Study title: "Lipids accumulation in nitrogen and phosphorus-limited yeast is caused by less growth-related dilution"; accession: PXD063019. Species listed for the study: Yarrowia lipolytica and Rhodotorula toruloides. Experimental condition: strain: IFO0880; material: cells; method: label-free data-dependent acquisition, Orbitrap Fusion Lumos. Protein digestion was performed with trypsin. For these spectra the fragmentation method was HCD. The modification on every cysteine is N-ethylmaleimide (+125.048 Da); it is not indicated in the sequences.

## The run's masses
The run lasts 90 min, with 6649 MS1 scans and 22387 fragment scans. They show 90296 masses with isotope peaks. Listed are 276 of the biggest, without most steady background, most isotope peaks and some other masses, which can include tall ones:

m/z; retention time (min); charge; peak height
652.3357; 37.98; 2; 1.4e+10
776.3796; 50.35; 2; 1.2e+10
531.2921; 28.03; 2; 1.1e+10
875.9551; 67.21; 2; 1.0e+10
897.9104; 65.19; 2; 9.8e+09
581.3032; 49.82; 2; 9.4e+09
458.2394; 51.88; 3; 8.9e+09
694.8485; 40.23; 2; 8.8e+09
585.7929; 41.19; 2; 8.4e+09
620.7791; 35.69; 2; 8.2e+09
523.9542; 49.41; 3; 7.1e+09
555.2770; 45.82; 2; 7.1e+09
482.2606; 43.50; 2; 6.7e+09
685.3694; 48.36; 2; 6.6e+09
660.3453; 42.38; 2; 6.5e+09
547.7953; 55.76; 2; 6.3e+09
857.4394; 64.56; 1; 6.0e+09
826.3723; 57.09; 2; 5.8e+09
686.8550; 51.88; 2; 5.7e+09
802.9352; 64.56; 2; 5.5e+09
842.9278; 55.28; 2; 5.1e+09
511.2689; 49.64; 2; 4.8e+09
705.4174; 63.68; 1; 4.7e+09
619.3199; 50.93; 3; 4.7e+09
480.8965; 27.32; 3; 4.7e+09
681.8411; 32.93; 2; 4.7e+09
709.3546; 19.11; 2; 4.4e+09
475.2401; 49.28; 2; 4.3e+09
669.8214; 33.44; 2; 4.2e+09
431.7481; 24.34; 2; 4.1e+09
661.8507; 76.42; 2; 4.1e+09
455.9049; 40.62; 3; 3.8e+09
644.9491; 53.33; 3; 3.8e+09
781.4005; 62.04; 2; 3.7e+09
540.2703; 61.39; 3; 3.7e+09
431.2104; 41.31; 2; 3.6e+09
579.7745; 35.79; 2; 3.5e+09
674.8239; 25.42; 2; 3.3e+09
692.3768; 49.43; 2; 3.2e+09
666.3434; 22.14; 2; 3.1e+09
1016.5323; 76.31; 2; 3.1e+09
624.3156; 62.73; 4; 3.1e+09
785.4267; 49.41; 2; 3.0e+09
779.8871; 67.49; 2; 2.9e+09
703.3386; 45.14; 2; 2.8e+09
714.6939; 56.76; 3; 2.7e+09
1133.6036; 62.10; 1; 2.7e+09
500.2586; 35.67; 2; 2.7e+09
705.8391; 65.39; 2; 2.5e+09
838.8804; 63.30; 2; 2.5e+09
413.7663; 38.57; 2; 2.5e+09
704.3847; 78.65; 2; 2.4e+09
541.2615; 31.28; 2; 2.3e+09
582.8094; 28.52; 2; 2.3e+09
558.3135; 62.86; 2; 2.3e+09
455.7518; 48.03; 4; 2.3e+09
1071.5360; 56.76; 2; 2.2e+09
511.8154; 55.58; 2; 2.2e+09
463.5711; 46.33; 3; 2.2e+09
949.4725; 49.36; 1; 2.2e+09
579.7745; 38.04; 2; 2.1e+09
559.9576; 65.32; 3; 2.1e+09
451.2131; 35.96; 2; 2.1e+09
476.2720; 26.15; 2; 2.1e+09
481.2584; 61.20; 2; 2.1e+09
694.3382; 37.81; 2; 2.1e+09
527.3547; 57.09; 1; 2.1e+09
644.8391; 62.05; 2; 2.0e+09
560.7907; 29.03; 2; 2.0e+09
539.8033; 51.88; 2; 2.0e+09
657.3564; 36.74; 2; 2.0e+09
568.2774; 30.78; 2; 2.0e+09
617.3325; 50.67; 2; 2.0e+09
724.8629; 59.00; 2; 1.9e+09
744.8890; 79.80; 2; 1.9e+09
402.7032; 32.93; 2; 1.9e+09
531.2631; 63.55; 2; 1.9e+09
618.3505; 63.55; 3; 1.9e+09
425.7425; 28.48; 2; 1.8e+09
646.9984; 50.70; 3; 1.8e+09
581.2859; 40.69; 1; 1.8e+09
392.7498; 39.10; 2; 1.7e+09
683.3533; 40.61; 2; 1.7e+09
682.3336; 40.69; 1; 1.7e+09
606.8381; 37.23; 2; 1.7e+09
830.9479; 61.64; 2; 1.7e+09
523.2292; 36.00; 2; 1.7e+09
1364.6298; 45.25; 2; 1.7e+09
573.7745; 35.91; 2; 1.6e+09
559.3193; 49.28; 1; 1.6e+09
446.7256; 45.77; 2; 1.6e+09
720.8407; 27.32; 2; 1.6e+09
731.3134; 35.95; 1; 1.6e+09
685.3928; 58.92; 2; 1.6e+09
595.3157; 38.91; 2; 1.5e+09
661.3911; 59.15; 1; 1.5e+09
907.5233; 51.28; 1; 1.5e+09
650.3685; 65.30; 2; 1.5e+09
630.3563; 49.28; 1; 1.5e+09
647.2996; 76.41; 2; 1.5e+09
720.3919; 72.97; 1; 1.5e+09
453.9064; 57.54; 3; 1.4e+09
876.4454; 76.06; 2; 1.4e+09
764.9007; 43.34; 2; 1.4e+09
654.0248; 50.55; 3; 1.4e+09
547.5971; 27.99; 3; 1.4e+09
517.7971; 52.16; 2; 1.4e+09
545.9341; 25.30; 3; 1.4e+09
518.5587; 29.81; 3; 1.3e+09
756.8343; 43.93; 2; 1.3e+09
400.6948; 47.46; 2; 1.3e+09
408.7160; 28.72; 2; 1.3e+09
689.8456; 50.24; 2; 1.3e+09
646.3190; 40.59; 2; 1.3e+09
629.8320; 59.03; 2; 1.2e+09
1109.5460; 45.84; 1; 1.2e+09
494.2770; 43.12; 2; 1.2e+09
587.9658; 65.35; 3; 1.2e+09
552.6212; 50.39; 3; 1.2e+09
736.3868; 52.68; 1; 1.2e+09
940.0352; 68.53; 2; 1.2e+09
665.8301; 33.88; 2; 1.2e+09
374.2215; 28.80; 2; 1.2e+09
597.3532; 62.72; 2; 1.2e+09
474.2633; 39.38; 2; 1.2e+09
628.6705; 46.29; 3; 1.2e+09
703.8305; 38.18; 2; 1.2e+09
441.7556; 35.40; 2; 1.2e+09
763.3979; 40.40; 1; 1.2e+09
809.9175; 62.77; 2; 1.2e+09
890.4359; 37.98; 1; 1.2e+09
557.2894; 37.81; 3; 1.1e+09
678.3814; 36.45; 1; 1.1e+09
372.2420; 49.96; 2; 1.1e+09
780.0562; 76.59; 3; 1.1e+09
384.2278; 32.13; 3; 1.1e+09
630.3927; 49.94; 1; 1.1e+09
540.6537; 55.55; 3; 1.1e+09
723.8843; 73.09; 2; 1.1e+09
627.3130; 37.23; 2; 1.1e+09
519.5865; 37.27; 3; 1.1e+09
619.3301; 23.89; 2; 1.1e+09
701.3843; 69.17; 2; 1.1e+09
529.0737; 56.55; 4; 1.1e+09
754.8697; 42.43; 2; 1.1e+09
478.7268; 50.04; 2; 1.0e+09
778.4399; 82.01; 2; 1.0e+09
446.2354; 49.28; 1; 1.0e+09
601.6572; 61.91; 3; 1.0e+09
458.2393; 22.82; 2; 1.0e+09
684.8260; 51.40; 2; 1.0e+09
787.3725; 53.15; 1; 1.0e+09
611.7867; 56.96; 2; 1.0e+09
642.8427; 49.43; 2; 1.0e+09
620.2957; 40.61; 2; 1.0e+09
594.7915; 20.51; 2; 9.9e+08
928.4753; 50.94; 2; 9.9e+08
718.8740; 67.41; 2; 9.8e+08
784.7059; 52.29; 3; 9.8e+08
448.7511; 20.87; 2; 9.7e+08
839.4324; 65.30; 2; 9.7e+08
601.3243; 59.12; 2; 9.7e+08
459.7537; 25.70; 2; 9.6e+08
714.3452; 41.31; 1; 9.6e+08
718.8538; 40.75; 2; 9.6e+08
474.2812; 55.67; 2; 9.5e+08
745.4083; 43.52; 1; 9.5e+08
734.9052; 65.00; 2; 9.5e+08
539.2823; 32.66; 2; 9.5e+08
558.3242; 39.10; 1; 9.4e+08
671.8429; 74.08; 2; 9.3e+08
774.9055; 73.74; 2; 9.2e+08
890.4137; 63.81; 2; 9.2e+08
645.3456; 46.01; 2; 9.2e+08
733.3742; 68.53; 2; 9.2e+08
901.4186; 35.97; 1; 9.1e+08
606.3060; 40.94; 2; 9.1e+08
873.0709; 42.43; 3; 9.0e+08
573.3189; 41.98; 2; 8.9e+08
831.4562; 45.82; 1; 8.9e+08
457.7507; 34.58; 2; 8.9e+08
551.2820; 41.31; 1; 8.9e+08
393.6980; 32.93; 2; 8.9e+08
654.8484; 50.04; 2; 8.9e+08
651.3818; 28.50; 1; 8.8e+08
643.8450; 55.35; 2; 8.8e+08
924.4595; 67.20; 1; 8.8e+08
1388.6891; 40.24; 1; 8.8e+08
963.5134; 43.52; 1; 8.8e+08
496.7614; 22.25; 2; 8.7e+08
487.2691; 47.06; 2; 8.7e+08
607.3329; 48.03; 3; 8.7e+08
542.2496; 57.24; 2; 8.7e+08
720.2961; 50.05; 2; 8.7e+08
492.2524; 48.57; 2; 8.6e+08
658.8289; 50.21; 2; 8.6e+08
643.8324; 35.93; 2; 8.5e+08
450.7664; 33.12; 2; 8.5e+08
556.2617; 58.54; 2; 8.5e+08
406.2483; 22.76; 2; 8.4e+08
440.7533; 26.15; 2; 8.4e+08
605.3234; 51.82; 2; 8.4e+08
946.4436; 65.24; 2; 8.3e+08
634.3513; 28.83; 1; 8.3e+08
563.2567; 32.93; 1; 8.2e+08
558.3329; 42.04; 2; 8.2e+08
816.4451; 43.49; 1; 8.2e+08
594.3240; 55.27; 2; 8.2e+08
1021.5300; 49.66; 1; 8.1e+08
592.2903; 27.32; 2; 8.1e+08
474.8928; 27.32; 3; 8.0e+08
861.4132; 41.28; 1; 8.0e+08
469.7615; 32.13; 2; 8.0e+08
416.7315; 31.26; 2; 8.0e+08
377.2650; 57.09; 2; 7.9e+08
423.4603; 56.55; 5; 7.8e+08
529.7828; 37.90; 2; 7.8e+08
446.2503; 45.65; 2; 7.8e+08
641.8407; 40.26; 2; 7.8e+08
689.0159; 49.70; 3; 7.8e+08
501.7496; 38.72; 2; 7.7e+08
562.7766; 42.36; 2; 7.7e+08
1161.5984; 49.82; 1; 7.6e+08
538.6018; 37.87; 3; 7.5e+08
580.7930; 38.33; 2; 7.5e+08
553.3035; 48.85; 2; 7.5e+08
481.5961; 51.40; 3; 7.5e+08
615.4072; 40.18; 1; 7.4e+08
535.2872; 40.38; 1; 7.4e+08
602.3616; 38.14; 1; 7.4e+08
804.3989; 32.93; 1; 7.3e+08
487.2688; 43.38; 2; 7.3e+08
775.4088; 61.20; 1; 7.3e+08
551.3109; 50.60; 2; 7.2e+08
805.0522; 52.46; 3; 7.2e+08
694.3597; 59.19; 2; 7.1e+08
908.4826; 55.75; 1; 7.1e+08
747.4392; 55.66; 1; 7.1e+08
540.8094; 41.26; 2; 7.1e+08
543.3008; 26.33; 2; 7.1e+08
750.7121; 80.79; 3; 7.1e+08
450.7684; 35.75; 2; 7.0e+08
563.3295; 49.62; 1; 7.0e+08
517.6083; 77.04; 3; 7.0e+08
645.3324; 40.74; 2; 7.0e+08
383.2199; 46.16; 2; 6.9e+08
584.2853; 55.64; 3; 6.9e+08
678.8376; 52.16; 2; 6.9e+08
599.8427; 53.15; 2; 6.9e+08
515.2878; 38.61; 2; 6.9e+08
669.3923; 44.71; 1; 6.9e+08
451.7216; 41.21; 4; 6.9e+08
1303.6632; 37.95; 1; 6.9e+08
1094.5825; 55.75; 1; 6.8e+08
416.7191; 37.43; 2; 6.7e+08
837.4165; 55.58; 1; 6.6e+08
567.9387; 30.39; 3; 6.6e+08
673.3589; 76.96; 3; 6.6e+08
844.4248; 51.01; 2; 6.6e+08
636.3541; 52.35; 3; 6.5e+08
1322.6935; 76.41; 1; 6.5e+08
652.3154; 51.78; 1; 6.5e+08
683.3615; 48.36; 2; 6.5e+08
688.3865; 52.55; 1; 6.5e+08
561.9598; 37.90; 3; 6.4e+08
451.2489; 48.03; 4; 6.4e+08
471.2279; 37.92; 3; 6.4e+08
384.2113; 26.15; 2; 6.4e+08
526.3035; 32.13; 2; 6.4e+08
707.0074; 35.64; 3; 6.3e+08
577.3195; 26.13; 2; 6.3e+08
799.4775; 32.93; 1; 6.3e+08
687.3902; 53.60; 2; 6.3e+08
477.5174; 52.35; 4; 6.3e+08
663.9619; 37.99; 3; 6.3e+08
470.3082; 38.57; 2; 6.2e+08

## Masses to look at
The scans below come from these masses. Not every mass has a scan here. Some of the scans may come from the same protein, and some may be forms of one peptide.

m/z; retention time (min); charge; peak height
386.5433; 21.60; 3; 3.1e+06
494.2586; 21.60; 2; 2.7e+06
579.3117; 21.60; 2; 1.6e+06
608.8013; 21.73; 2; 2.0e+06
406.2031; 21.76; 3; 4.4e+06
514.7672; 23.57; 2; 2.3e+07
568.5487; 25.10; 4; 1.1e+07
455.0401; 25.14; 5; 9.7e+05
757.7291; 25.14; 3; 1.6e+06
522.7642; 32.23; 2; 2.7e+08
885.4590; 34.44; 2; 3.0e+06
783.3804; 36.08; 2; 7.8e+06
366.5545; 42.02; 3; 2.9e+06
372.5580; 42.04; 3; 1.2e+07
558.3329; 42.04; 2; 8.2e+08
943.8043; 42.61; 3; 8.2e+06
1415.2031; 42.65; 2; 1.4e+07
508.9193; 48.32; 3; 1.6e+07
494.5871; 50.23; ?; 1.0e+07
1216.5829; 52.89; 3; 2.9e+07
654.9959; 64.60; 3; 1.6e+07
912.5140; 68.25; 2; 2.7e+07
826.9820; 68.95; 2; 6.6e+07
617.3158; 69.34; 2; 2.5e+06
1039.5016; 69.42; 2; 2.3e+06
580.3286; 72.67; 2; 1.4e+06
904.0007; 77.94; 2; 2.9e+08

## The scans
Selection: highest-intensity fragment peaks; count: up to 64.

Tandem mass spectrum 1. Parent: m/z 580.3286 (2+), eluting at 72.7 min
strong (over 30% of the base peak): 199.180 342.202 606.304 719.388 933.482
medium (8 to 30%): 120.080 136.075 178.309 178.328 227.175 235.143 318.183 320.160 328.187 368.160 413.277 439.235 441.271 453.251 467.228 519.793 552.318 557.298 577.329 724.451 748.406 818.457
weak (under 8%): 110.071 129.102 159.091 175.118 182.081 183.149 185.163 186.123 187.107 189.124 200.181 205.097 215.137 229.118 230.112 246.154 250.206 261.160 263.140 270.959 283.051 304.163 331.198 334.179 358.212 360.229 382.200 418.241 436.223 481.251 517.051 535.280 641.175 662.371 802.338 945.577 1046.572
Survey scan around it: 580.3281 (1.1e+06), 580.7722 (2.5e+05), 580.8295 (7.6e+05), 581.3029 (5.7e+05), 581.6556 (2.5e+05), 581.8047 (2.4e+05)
Plausible peptides: {"IIDVLGMATAR": 0.99}
Peak assignments: {"y1": 175.118, "a2": 199.180, "b2": 227.175, "internal ID": 229.118, "y2": 246.154, "internal IDV": 328.187, "b3": 342.202, "a4": 413.277, "y4": 418.241, "b4": 441.271, "y6": 606.304, "y7": 719.388, "y8": 818.457, "y9": 933.482, "y10": 1046.572}

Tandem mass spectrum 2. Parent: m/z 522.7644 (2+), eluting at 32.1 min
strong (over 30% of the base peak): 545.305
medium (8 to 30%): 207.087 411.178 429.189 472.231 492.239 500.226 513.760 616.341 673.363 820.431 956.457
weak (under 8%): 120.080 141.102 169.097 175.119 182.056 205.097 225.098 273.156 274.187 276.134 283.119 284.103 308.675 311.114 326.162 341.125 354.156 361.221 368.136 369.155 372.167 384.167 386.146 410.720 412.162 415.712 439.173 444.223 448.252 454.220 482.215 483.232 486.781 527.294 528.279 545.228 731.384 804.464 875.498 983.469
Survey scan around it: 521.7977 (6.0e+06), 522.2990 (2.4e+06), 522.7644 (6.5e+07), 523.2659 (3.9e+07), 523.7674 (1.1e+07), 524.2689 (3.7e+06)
Plausible peptides: {"AH[Oxidation]FGAPSSVR": 0.75, "none of these": 0.25}
Peak assignments: {"imm(F)": 120.080, "internal AP-CO": 141.102, "internal AP": 169.097, "y1": 175.119, "internal FG": 205.097, "b2-H2O": 207.087, "b2": 225.098, "y5++": 273.156, "y2": 274.187, "internal FGA": 276.134, "y6++": 308.675, "b3-H2O": 354.156, "y3": 361.221, "b3": 372.167, "y8++": 410.720, "b4-H2O": 411.178, "b4": 429.189, "y4": 448.252, "a5": 472.231, "b5-H2O": 482.215, "b5": 500.226, "precursor-H2O++": 513.760, "y5-H2O": 527.294, "y5-NH3": 528.279, "y5": 545.305, "y6": 616.341, "y7": 673.363, "y8": 820.431, "y9-NH3": 956.457}

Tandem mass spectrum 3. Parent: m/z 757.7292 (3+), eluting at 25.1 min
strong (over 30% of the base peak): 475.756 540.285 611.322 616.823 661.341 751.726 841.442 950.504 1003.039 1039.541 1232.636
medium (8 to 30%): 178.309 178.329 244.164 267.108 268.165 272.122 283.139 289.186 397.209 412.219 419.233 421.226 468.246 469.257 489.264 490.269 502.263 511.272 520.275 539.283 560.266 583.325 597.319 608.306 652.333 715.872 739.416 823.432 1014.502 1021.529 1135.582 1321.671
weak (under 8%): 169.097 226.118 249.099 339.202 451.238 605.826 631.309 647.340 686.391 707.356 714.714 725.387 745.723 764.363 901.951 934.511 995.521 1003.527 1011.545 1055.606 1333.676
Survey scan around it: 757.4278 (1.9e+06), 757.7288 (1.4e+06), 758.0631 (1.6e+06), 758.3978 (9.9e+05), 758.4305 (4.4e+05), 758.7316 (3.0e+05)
Plausible peptides: {"EHHRAPLPTPGQPQQQPQPK": 0.99}
Peak assignments: {"internal AP": 169.097, "internal QP": 226.118, "y2": 244.164, "b2-H2O": 249.099, "b2": 267.108, "b4-NH3++": 272.122, "internal PGQ": 283.139, "b7-H2O++": 412.219, "b7++": 421.226, "y8++": 475.756, "internal HHRA": 502.263, "b9-H2O++": 511.272, "b9++": 520.275, "b4": 560.266, "b11++": 597.319, "y11-NH3++": 608.306, "y11++": 616.823, "b5": 631.309, "b12-H2O++": 652.333, "b12++": 661.341, "y13-NH3++": 707.356, "y19+++": 714.714, "y13++": 715.872, "y6": 725.387, "precursor-H2O+++": 751.726, "b7-H2O": 823.432, "b7": 841.442, "b16++": 901.951, "y17++": 934.511, "y8": 950.504, "y18++": 1003.039, "a9": 1011.545, "b18++": 1014.502, "b9-H2O": 1021.529, "b9": 1039.541, "y10": 1135.582, "y11": 1232.636, "b12": 1321.671, "y12": 1333.676}

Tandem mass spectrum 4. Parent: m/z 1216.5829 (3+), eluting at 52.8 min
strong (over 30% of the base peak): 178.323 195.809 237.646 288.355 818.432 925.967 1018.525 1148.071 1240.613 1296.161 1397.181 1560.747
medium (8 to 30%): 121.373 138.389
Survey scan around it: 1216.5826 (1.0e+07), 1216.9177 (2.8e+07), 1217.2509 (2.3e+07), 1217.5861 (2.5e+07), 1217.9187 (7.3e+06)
Plausible peptides: {"VGGAQDGAAQGQQGQGTTGGAGASGQEQAQVDHLELIR": 0.60, "none of these": 0.40}
Peak assignments: {"y14++": 818.432, "y17++": 925.967, "y20++": 1018.525, "y23++": 1148.071, "y25++": 1240.613, "y28++": 1397.181, "y32++": 1560.747}

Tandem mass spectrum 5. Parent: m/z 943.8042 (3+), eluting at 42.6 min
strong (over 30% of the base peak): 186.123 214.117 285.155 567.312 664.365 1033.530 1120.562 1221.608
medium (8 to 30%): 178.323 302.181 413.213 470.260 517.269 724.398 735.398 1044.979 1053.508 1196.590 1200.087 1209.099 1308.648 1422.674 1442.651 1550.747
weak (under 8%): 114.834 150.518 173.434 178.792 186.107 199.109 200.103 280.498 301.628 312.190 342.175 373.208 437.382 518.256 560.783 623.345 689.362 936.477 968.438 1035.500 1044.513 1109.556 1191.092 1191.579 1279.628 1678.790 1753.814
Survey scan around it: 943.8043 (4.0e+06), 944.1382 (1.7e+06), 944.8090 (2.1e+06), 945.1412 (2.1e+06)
Plausible peptides: {"NVAQPLTPTASAGAQNSTSPSNAPPPPEK": 0.99}
Peak assignments: {"a2": 186.123, "internal TP": 199.109, "internal AQ": 200.103, "b2": 214.117, "b3": 285.155, "internal PLT": 312.190, "y3": 373.208, "b4": 413.213, "y4": 470.260, "y10++": 517.269, "internal PPPPE": 518.256, "y11++": 560.783, "y5": 567.312, "b6": 623.345, "y6": 664.365, "b7": 724.398, "y7": 735.398, "y9": 936.477, "y10": 1033.530, "y22++": 1053.508, "y11": 1120.562, "y25-H2O++": 1200.087, "y25++": 1209.099, "y12": 1221.608, "y13": 1308.648, "y14": 1422.674, "y15": 1550.747, "y17": 1678.790}

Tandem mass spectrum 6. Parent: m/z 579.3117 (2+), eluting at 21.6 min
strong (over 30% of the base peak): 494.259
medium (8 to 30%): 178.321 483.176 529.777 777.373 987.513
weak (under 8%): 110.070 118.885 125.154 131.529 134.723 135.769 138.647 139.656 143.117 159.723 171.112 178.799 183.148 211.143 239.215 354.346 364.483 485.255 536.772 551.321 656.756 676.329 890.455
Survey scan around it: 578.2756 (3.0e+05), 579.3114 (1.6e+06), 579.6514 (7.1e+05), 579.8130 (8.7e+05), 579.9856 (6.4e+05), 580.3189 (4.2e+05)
Plausible peptides: {"VAPLTDEERK": 0.99}
Peak assignments: {"a2": 143.117, "b2": 171.112, "internal PL-CO": 183.148, "internal PL": 211.143, "y8-H2O++": 485.255, "y8++": 494.259, "y9++": 529.777, "y5": 676.329, "y6": 777.373, "y7": 890.455, "y8": 987.513}

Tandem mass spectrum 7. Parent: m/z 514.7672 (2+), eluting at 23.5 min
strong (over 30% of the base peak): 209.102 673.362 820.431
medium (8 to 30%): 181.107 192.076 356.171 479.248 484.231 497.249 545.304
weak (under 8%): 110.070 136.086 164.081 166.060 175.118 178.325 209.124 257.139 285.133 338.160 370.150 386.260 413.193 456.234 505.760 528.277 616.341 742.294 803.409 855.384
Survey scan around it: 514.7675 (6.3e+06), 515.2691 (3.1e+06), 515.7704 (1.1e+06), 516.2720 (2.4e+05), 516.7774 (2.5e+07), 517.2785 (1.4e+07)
Plausible peptides: {"AHFGAPSSVR": 0.99}
Peak assignments: {"imm(H)": 110.070, "y1": 175.118, "a2": 181.107, "b2": 209.102, "internal HF-CO": 257.139, "internal HF": 285.133, "b3-H2O": 338.160, "b3": 356.171, "b4": 413.193, "a5": 456.234, "y9++": 479.248, "b5": 484.231, "precursor-H2O++": 505.760, "y5-NH3": 528.277, "y5": 545.304, "y6": 616.341, "y7": 673.362, "y8-NH3": 803.409, "y8": 820.431}

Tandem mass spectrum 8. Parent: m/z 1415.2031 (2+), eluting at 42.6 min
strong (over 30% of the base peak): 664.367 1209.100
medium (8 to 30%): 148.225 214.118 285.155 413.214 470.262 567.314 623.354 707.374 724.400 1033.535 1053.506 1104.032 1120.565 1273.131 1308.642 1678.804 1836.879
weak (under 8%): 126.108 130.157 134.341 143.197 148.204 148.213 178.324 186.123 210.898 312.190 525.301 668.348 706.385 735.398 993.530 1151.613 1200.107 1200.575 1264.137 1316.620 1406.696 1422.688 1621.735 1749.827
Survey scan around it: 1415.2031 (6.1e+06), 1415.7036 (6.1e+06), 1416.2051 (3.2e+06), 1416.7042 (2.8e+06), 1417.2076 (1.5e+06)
The same neutral mass as scan 5, at another charge and at about the same time. The peaks in common include that scan's y7, y10, y11, y13, y14, y17, y22++ and y25++.
Plausible peptides: {"NVAQPLTPTASAGAQNSTSPSNAPPPPEK": 0.99}
Peak assignments: {"a2": 186.123, "b2": 214.118, "b3": 285.155, "internal PLT": 312.190, "b4": 413.214, "y4": 470.262, "y5": 567.314, "b6": 623.354, "y6": 664.367, "b7-H2O": 706.385, "b7-NH3": 707.374, "b7": 724.400, "y7": 735.398, "b10": 993.530, "y10": 1033.535, "y22++": 1053.506, "y23++": 1104.032, "y11": 1120.565, "b12": 1151.613, "y25-H2O++": 1200.107, "y25-NH3++": 1200.575, "y25++": 1209.100, "y26-H2O++": 1264.137, "y26++": 1273.131, "y13": 1308.642, "precursor-NH3++": 1406.696, "y14": 1422.688, "y17": 1678.804, "y18": 1749.827, "y19": 1836.879}

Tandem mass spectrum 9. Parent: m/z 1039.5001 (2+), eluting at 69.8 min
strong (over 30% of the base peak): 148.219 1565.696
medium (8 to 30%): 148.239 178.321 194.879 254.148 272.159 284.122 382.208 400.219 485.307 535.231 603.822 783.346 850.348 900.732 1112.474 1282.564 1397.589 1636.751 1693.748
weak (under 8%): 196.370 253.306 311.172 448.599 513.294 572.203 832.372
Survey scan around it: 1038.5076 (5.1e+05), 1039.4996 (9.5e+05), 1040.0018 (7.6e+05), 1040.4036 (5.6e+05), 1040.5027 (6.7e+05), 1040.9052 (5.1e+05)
Plausible peptides: unknown

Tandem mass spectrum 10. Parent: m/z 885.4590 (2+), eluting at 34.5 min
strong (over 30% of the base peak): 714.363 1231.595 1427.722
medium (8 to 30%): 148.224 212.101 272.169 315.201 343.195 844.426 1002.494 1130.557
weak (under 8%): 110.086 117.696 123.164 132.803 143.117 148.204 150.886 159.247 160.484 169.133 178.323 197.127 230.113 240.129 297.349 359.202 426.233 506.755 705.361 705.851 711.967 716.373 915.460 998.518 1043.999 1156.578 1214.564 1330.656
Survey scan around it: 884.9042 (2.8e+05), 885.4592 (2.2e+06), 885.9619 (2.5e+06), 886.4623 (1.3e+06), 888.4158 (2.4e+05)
Plausible peptides: {"ATGIPVTQSAQQQTSPR": 0.99}
Peak assignments: {"internal PV-CO": 169.133, "internal PV": 197.127, "b3-H2O": 212.101, "b3": 230.113, "y2": 272.169, "a4": 315.201, "b4": 343.195, "y3": 359.202, "internal PVTQ": 426.233, "y13-H2O++": 705.361, "y13-NH3++": 705.851, "y13++": 714.363, "y6": 716.373, "y7": 844.426, "y8": 915.460, "y9": 1002.494, "y10": 1130.557, "y11-NH3": 1214.564, "y11": 1231.595, "y12": 1330.656, "y13": 1427.722}

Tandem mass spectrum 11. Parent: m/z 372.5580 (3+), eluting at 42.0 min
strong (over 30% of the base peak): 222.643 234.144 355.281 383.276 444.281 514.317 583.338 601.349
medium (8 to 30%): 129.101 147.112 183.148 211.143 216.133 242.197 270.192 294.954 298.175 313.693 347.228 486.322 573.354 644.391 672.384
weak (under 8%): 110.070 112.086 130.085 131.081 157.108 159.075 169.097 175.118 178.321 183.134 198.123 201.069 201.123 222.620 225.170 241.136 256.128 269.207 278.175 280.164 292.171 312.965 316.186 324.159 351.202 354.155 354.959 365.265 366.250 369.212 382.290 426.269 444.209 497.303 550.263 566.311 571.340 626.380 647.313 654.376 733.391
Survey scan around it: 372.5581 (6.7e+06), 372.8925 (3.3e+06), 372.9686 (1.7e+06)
Plausible peptides: {"RILMSAPLSK": 0.99}
Peak assignments: {"imm(R-NH3)": 112.086, "y1-H2O": 129.101, "y1-NH3": 130.085, "internal SA-CO": 131.081, "y1": 147.112, "internal SA": 159.075, "internal AP": 169.097, "b3-H2O++": 183.134, "internal PL-CO": 183.148, "internal LS": 201.123, "internal PL": 211.143, "y2-H2O": 216.133, "y4++": 222.643, "y2": 234.144, "a2": 242.197, "internal SAP": 256.128, "b2": 270.192, "internal PLS-H2O": 280.164, "b5-H2O++": 292.171, "internal PLS": 298.175, "y3": 347.228, "a3": 355.281, "b3-H2O": 365.265, "b3-NH3": 366.250, "internal SAPL": 369.212, "b3": 383.276, "y4-H2O": 426.269, "y4": 444.281, "a4": 486.322, "y5-H2O": 497.303, "b4": 514.317, "a5": 573.354, "b5-H2O": 583.338, "b5": 601.349, "a6": 644.391, "b6-H2O": 654.376, "b6": 672.384, "y7": 733.391}

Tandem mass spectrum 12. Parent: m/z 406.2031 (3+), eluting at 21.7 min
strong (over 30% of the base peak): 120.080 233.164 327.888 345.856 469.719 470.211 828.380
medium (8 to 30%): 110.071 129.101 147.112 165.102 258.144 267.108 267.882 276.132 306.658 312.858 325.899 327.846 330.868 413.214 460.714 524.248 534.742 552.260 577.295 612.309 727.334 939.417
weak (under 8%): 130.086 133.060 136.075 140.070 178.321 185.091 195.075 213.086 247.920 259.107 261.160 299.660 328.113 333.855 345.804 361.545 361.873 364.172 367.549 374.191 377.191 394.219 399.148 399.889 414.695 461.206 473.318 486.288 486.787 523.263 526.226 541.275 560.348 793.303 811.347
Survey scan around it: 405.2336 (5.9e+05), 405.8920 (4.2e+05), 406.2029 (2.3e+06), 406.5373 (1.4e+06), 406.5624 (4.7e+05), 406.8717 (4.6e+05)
Plausible peptides: {"LFQTDAQHEK": 0.99}
Peak assignments: {"imm(H)": 110.071, "imm(F)": 120.080, "y1-H2O": 129.101, "y1-NH3": 130.086, "y1": 147.112, "a2": 233.164, "y2-H2O": 258.144, "b2": 261.160, "internal HE": 267.108, "internal FQ": 276.132, "y5++": 306.658, "y6++": 364.172, "y3": 413.214, "y7++": 414.695, "y8-H2O++": 469.719, "y8-NH3++": 470.211, "y4-H2O": 523.263, "y4-NH3": 524.248, "y4": 541.275, "y9++": 552.260, "y5": 612.309, "y6": 727.334, "y7-NH3": 811.347, "y7": 828.380, "y8-NH3": 939.417}

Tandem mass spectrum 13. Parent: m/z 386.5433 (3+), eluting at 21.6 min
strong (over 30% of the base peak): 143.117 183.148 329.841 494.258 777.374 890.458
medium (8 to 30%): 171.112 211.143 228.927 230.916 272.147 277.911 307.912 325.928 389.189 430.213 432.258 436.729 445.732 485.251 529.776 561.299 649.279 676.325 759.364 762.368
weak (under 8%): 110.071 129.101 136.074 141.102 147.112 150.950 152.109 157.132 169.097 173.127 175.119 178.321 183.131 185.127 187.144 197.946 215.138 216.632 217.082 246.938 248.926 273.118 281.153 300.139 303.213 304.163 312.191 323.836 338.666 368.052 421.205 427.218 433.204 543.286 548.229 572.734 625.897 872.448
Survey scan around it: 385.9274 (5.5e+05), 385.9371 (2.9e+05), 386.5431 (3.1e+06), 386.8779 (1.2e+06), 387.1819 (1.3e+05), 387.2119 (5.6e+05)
Same neutral mass as scan 6, at another charge and at about the same time. The peaks in common include that scan's b2, y5, y6, y7, y8++ and y9++.
Plausible peptides: {"VAPLTDEERK": 0.99}
Peak assignments: {"y1-H2O": 129.101, "internal AP-CO": 141.102, "a2": 143.117, "y1": 147.112, "y2++": 152.109, "internal AP": 169.097, "b2": 171.112, "internal PL-CO": 183.148, "internal LT-CO": 187.144, "internal PL": 211.143, "internal LT": 215.138, "y3++": 216.632, "internal TD": 217.082, "y4-H2O++": 272.147, "y4++": 281.153, "y2": 303.213, "internal PLT": 312.191, "y8+++": 329.841, "y5++": 338.666, "y6++": 389.189, "internal PLTD": 427.218, "y3": 432.258, "y7-H2O++": 436.729, "y7++": 445.732, "y8-H2O++": 485.251, "y8++": 494.258, "y9++": 529.776, "y4-H2O": 543.286, "y4": 561.299, "y5": 676.325, "y6-H2O": 759.364, "y6": 777.374, "y7-H2O": 872.448, "y7": 890.458}

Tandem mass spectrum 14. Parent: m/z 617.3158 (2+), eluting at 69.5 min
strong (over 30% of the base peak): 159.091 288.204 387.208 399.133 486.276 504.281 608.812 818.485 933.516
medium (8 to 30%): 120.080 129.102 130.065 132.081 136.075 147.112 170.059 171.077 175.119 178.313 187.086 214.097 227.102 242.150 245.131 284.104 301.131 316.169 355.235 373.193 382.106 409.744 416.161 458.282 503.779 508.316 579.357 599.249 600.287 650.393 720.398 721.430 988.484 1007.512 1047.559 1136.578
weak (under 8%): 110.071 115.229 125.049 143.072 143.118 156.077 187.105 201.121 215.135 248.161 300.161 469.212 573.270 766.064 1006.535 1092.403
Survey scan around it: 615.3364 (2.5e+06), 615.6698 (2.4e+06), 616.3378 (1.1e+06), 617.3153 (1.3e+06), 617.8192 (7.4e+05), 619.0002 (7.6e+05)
Plausible peptides: {"WNDPAAAFLTK": 0.99}
Peak assignments: {"imm(F)": 120.080, "y1-H2O": 129.102, "y1": 147.112, "imm(W)": 159.091, "y2": 248.161, "b2-NH3": 284.104, "b2": 301.131, "b3-NH3": 399.133, "y8++": 409.744, "b3": 416.161, "y4": 508.316, "y5": 579.357, "precursor-NH3++": 608.812, "y6": 650.393, "y7": 721.430, "y8": 818.485, "y9": 933.516, "y10": 1047.559}

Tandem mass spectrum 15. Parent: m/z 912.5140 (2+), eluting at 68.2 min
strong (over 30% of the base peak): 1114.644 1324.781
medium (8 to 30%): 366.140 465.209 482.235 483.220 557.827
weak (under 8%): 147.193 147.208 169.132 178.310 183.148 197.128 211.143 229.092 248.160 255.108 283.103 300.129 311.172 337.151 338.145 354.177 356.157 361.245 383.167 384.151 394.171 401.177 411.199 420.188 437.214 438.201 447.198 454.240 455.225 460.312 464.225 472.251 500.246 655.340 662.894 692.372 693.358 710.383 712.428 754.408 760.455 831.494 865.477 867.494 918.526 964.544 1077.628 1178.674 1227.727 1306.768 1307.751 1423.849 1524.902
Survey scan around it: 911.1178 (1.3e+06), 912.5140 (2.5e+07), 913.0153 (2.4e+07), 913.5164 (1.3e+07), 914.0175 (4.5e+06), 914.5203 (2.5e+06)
Plausible peptides: {"GNGATVPIPVSASNVVITK": 0.98}
Peak assignments: {"internal VP-CO": 169.132, "internal PI-CO": 183.148, "internal VP": 197.128, "internal PI": 211.143, "b3": 229.092, "y2": 248.160, "b4-NH3": 283.103, "b4": 300.129, "y3": 361.245, "b5-H2O": 383.167, "b5-NH3": 384.151, "b5": 401.177, "y4": 460.312, "a6": 472.251, "b6-H2O": 482.235, "b6-NH3": 483.220, "b6": 500.246, "y11++": 557.827, "y13++": 662.894, "b8-H2O": 692.372, "b8-NH3": 693.358, "b8": 710.383, "y14++": 712.428, "y7": 760.455, "y8": 831.494, "y9": 918.526, "y11": 1114.644, "y12": 1227.727, "y13-H2O": 1306.768, "y13-NH3": 1307.751, "y13": 1324.781, "y14": 1423.849, "y15": 1524.902}

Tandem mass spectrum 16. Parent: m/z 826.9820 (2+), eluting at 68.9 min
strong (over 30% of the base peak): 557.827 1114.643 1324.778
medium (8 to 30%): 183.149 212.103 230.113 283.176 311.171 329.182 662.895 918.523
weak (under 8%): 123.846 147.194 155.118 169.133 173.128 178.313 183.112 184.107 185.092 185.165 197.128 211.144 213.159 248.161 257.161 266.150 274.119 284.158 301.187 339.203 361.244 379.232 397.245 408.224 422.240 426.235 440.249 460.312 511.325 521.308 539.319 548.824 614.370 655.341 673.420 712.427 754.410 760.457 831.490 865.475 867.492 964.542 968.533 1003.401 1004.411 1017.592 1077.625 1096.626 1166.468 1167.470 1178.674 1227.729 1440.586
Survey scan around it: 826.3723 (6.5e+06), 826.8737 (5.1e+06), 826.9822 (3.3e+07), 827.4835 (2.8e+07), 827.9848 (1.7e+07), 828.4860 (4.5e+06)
Against scan 15, this peptide measures about 171.06 Da lighter. Recurring here: that scan's y8, y9, y11, y11++, y12, y13, y13++ and y14++. Moved by the same mass: scan 15's b5 to 230.113 (b3 here), b6 to 329.182 (b4 here), b8 to 539.319 (b6 here).
Plausible peptides: {"GATVPIPVSASNVVITK": 0.99}
Peak assignments: {"internal VP-CO": 169.133, "internal PI-CO": 183.149, "internal VI-CO": 185.165, "internal VP": 197.128, "internal PI": 211.144, "b3-H2O": 212.103, "internal VI": 213.159, "b3": 230.113, "y2": 248.161, "internal PVS-H2O": 266.150, "internal PVS": 284.158, "a4": 301.187, "b4-H2O": 311.171, "b4": 329.182, "y3": 361.244, "internal IPVS": 397.245, "b5-H2O": 408.224, "b5": 426.235, "y4": 460.312, "a6": 511.325, "b6-H2O": 521.308, "b6": 539.319, "y11-H2O++": 548.824, "y11++": 557.827, "y12++": 614.370, "y13++": 662.895, "y6": 673.420, "y14++": 712.427, "y7": 760.457, "y8": 831.490, "y9": 918.523, "y10": 1017.592, "y11-H2O": 1096.626, "y11": 1114.643, "y12": 1227.729, "y13": 1324.778}

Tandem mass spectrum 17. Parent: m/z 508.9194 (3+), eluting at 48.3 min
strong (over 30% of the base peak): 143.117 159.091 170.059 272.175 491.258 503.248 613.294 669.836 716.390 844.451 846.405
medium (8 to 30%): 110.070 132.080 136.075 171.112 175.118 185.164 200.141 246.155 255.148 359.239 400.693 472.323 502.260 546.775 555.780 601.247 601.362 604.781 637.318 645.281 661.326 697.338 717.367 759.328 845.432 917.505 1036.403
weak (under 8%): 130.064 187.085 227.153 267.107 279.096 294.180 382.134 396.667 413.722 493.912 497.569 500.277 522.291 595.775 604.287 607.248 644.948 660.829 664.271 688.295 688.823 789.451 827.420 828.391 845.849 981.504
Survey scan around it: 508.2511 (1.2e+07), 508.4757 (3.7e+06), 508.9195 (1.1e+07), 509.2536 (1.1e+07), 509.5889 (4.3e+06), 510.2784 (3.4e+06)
Plausible peptides: {"WIDEHQDELIAR": 0.99}
Peak assignments: {"imm(H)": 110.070, "imm(W)": 159.091, "y1": 175.118, "y2": 246.155, "internal EH": 267.107, "a2": 272.175, "y3": 359.239, "internal DEH": 382.134, "b6-NH3++": 396.667, "y7-H2O++": 413.722, "y4": 472.323, "y8++": 491.258, "precursor-NH3+++": 503.248, "y9-H2O++": 546.775, "y9++": 555.780, "y5": 601.362, "y10-H2O++": 604.287, "y10-NH3++": 604.781, "y10++": 613.294, "y11-H2O++": 660.829, "y11-NH3++": 661.326, "y11++": 669.836, "y6": 716.390, "y7-NH3": 827.420, "y7": 844.451, "y8": 981.504, "b8-NH3": 1036.403}

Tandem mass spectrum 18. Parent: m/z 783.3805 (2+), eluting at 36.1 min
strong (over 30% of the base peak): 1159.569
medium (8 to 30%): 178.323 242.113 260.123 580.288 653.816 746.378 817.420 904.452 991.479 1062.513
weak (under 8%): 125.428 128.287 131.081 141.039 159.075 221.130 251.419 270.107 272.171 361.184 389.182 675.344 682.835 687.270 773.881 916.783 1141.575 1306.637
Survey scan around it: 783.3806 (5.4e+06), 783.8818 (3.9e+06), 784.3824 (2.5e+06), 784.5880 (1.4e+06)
Plausible peptides: {"SATFPASSAASSASAPR": 0.99}
Peak assignments: {"a2": 131.081, "b2": 159.075, "b3-H2O": 242.113, "b3": 260.123, "y2": 272.171, "b4-H2O": 389.182, "y13++": 580.288, "y14++": 653.816, "y7": 675.344, "y8": 746.378, "y9": 817.420, "y10": 904.452, "y11": 991.479, "y12": 1062.513, "y13-H2O": 1141.575, "y13": 1159.569, "y14": 1306.637}

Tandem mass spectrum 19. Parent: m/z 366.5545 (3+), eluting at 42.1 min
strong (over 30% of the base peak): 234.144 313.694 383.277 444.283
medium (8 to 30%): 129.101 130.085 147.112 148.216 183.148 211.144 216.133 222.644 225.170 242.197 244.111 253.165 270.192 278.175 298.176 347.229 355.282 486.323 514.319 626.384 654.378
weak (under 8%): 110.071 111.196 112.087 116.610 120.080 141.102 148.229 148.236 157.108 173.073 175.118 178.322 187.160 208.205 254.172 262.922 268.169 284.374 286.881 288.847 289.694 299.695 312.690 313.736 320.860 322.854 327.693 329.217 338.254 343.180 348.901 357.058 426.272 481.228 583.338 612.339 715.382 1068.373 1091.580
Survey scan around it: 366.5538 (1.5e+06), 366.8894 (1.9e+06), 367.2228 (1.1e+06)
Relative to scan 11, this peptide measures about 18.01 Da lighter. Shared peaks include scan 11's b2, b3, b4, y1, y2, y3, y4 and y4++. Shifted by that mass: that scan's b5 to 583.338, b6 to 654.378, y7 to 715.382.
Plausible peptides: {"RILMS[Dehydrated]APLSK": 0.90}
Peak assignments: {"imm(R-NH3)": 112.087, "y1-H2O": 129.101, "y1-NH3": 130.085, "y1": 147.112, "internal PL-CO": 183.148, "internal PL": 211.144, "y2-H2O": 216.133, "y4++": 222.644, "y2": 234.144, "a2": 242.197, "b2-NH3": 253.165, "b2": 270.192, "internal PLS": 298.176, "b6++": 327.693, "y3-H2O": 329.217, "y3": 347.229, "a3": 355.282, "b3": 383.277, "y4-H2O": 426.272, "y4": 444.283, "a4": 486.323, "b4": 514.319, "b5": 583.338, "a6": 626.384, "b6": 654.378, "y7": 715.382}

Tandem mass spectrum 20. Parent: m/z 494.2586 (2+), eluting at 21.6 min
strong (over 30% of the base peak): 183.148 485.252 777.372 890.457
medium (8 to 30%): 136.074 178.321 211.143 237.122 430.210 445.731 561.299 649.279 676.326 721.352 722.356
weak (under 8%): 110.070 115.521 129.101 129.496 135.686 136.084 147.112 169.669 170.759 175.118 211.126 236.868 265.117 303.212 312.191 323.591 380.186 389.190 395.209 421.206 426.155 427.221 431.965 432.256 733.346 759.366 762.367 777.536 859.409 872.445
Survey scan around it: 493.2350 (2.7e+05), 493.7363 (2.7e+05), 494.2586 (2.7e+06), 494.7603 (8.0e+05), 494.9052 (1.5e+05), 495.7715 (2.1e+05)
Against scan 13, the neutral mass is about 170.11 Da lighter. The two peak together, so the shorter may have broken off the longer in the ion source. The peaks in common include scan 13's y2, y3, y4, y5, y6, y6++, y7 and y7++.
Plausible peptides: {"PLTDEERK": 0.99}
Peak assignments: {"y1-H2O": 129.101, "y1": 147.112, "a2": 183.148, "b2": 211.143, "y2": 303.212, "b3": 312.191, "y6-H2O++": 380.186, "y6++": 389.190, "b7++": 421.206, "b4": 427.221, "y3": 432.256, "y7++": 445.731, "precursor-H2O++": 485.252, "y4": 561.299, "y5": 676.326, "y6-H2O": 759.366, "y6": 777.372, "y7-H2O": 872.445, "y7": 890.457}

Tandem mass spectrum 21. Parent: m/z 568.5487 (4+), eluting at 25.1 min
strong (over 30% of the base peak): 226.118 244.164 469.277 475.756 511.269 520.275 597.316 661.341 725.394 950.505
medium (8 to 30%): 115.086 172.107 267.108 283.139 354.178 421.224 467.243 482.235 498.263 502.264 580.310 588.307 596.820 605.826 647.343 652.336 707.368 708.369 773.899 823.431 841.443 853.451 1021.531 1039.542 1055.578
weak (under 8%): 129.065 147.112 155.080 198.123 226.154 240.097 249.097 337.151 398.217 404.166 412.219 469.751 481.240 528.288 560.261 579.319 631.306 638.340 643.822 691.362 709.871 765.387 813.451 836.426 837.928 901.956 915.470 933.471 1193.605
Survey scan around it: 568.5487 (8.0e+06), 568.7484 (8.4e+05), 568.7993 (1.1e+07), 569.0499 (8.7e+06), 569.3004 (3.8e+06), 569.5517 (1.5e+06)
Same neutral mass as scan 3, in a different charge state and at about the same time. Recurring here: scan 3's b9++, b11++, b12++, b16++, y2, y6, y8 and y8++.
Plausible peptides: {"EHHRAPLPTPGQPQQQPQPK": 0.99}
Peak assignments: {"y1": 147.112, "internal PG": 155.080, "internal QP-CO": 198.123, "internal QP": 226.118, "y2-H2O": 226.154, "y2": 244.164, "b2-H2O": 249.097, "b2": 267.108, "internal PGQ": 283.139, "internal QPQ": 354.178, "b3": 404.166, "b7-H2O++": 412.219, "b7++": 421.224, "y8-NH3++": 467.243, "y4": 469.277, "b8++": 469.751, "y8++": 475.756, "internal PTPGQ": 481.240, "internal QPQQ": 482.235, "internal HHRA": 502.264, "b9-H2O++": 511.269, "b9++": 520.275, "y5-NH3": 580.310, "b11-H2O++": 588.307, "b11++": 597.316, "b5": 631.306, "b12-H2O++": 652.336, "b12++": 661.341, "y6-NH3": 708.369, "b13++": 709.871, "y6": 725.394, "b14-NH3++": 765.387, "b14++": 773.899, "a7": 813.451, "b7-H2O": 823.431, "y7-NH3": 836.426, "b15++": 837.928, "b7": 841.443, "y7": 853.451, "b16++": 901.956, "y8-NH3": 933.471, "y8": 950.505, "b9-H2O": 1021.531, "b9": 1039.542}

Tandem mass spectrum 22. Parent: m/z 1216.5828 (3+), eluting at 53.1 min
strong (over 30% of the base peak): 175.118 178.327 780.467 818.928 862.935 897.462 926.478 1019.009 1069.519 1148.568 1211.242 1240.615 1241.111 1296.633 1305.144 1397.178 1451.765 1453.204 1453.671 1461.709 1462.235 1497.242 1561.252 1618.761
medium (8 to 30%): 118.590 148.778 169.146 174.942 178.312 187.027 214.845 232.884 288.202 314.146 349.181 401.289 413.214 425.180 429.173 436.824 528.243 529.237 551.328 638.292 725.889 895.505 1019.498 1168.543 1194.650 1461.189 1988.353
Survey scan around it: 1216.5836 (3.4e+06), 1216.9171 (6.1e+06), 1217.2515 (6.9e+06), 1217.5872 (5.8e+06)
Plausible peptides: {"VGGAQDGAAQGQQGQGTTGGAGASGQEQAQVDHLELIR": 0.90}
Peak assignments: {"y1": 175.118, "y2": 288.202, "internal QGQ": 314.146, "y3": 401.289, "b5": 413.214, "b6": 528.243, "b8-H2O": 638.292, "y12++": 725.889, "y6": 780.467, "y7": 895.505, "y16++": 897.462, "b13": 1168.543, "y25++": 1240.615, "y25++ M+1": 1241.111, "y28++": 1397.178, "y29++": 1461.189}

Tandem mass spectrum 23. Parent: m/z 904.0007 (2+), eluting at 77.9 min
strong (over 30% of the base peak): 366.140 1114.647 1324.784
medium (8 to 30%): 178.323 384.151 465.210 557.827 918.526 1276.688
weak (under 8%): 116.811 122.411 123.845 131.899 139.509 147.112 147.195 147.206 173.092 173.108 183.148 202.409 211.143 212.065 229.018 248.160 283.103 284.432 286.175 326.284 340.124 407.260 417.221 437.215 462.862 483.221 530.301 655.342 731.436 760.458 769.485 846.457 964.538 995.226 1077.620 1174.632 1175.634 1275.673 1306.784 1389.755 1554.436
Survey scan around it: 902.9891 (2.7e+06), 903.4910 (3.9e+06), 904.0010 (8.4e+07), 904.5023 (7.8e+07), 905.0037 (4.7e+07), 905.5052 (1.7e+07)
Compared with scan 15, the neutral mass is about 17.03 Da lighter. Shared peaks include scan 15's y2, y7, y9, y11, y11++ and y13. Shifted by that mass: scan 15's b3 to 212.065, b4 to 283.103, b5 to 384.151, b6 to 483.221.
Plausible peptides: {"GN[Ammonia-loss]GATVPIPVSASNVVITK": 0.70, "none of these": 0.30}
Peak assignments: {"y1": 147.112, "internal AT": 173.092, "internal PI-CO": 183.148, "internal PI": 211.143, "b3": 212.065, "y2": 248.160, "b4": 283.103, "b5-H2O": 366.140, "b5": 384.151, "b6-H2O": 465.210, "b6": 483.221, "y11++": 557.827, "y7": 760.458, "y9": 918.526, "y11": 1114.647, "y13-H2O": 1306.784, "y13": 1324.784}

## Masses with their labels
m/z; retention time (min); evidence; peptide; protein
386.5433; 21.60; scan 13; VAPLTDEERK; Peptidase M20 dimerisation domain-containing protein (A0A2T0A026)
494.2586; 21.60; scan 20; PLTDEERK; Peptidase M20 dimerisation domain-containing protein (A0A2T0A026)
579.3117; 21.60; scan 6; VAPLTDEERK; Peptidase M20 dimerisation domain-containing protein (A0A2T0A026)
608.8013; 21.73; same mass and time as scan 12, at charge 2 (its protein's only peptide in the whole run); LFQTDAQHEK; WD40-repeat-containing domain protein (A0A2T0A4U2) (rests on one peptide)
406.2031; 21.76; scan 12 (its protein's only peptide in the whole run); LFQTDAQHEK; WD40-repeat-containing domain protein (A0A2T0A4U2) (rests on one peptide)
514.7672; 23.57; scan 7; AHFGAPSSVR; FGENESH: predicted gene_6.423 protein (A0A0K3CGG8)
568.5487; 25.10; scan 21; EHHRAPLPTPGQPQQQPQPK; non-specific serine/threonine protein kinase (A0A0K3CLB2)
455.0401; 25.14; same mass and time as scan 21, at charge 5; EHHRAPLPTPGQPQQQPQPK; non-specific serine/threonine protein kinase (A0A0K3CLB2)
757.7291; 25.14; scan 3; EHHRAPLPTPGQPQQQPQPK; non-specific serine/threonine protein kinase (A0A0K3CLB2)
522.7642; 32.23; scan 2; AH[Oxidation]FGAPSSVR (uncertain); FGENESH: predicted gene_6.423 protein (A0A0K3CGG8), if the peptide is right
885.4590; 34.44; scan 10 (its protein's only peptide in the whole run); ATGIPVTQSAQQQTSPR; BY PROTMAP: gi|342320216|gb|EGU12158.1| transmembrane ATP-binding protein ABC transporter [Rhodotorula glutinis ATCC 204091] (A0A0K3CRN7) (rests on one peptide)
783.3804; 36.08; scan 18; SATFPASSAASSASAPR; non-specific serine/threonine protein kinase (A0A0K3CLB2)
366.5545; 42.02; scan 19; RILMS[Dehydrated]APLSK; FGENESH: predicted gene_6.423 protein (A0A0K3CGG8)
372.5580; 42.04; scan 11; RILMSAPLSK; FGENESH: predicted gene_6.423 protein (A0A0K3CGG8)
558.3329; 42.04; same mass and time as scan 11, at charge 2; RILMSAPLSK; FGENESH: predicted gene_6.423 protein (A0A0K3CGG8)
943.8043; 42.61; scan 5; NVAQPLTPTASAGAQNSTSPSNAPPPPEK; non-specific serine/threonine protein kinase (A0A0K3CLB2)
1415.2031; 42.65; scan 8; NVAQPLTPTASAGAQNSTSPSNAPPPPEK; non-specific serine/threonine protein kinase (A0A0K3CLB2)
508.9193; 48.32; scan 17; WIDEHQDELIAR; Peptidase M20 dimerisation domain-containing protein (A0A2T0A026)
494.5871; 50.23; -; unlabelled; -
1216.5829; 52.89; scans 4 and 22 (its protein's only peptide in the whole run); VGGAQDGAAQGQQGQGTTGGAGASGQEQAQVDHLELIR; Transcription factor (A0A2S9ZXW6) (rests on one peptide)
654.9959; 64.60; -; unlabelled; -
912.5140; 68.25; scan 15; GNGATVPIPVSASNVVITK; FGENESH: predicted gene_6.423 protein (A0A0K3CGG8)
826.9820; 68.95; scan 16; GATVPIPVSASNVVITK; FGENESH: predicted gene_6.423 protein (A0A0K3CGG8)
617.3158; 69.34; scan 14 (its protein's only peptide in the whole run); WNDPAAAFLTK; Pre-mRNA-splicing factor CWC26 (A0A511KAI3) (rests on one peptide)
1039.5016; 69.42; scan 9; unlabelled; -
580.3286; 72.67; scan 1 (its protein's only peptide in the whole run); IIDVLGMATAR; linoleate 8R-lipoxygenase (A0A0K3CJB8) (rests on one peptide)
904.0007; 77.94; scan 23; GN[Ammonia-loss]GATVPIPVSASNVVITK (uncertain); FGENESH: predicted gene_6.423 protein (A0A0K3CGG8), if the peptide is right

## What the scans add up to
- Scans 3, 5, 8, 18 and 21: 3 peptides of non-specific serine/threonine protein kinase (FGENESH: predicted gene_9.447, A0A0K3CLB2). These scans cover residues 5-24, 527-555 and 701-717 of its 862 residues.
- Scans 6, 13, 17 and 20: 3 peptides of Peptidase M20 dimerisation domain-containing protein (AAT19DRAFT_10210, A0A2T0A026). These scans cover residues 9-20 and 266-275 of its 477 residues.
- Scans 7, 11, 15, 16 and 19: 4 peptides of FGENESH: predicted gene_6.423 protein (FGENESH: predicted gene_6.423, A0A0K3CGG8). These scans cover residues 14-33 and 86-104 of its 765 residues. Scans 2 and 23 may belong here too.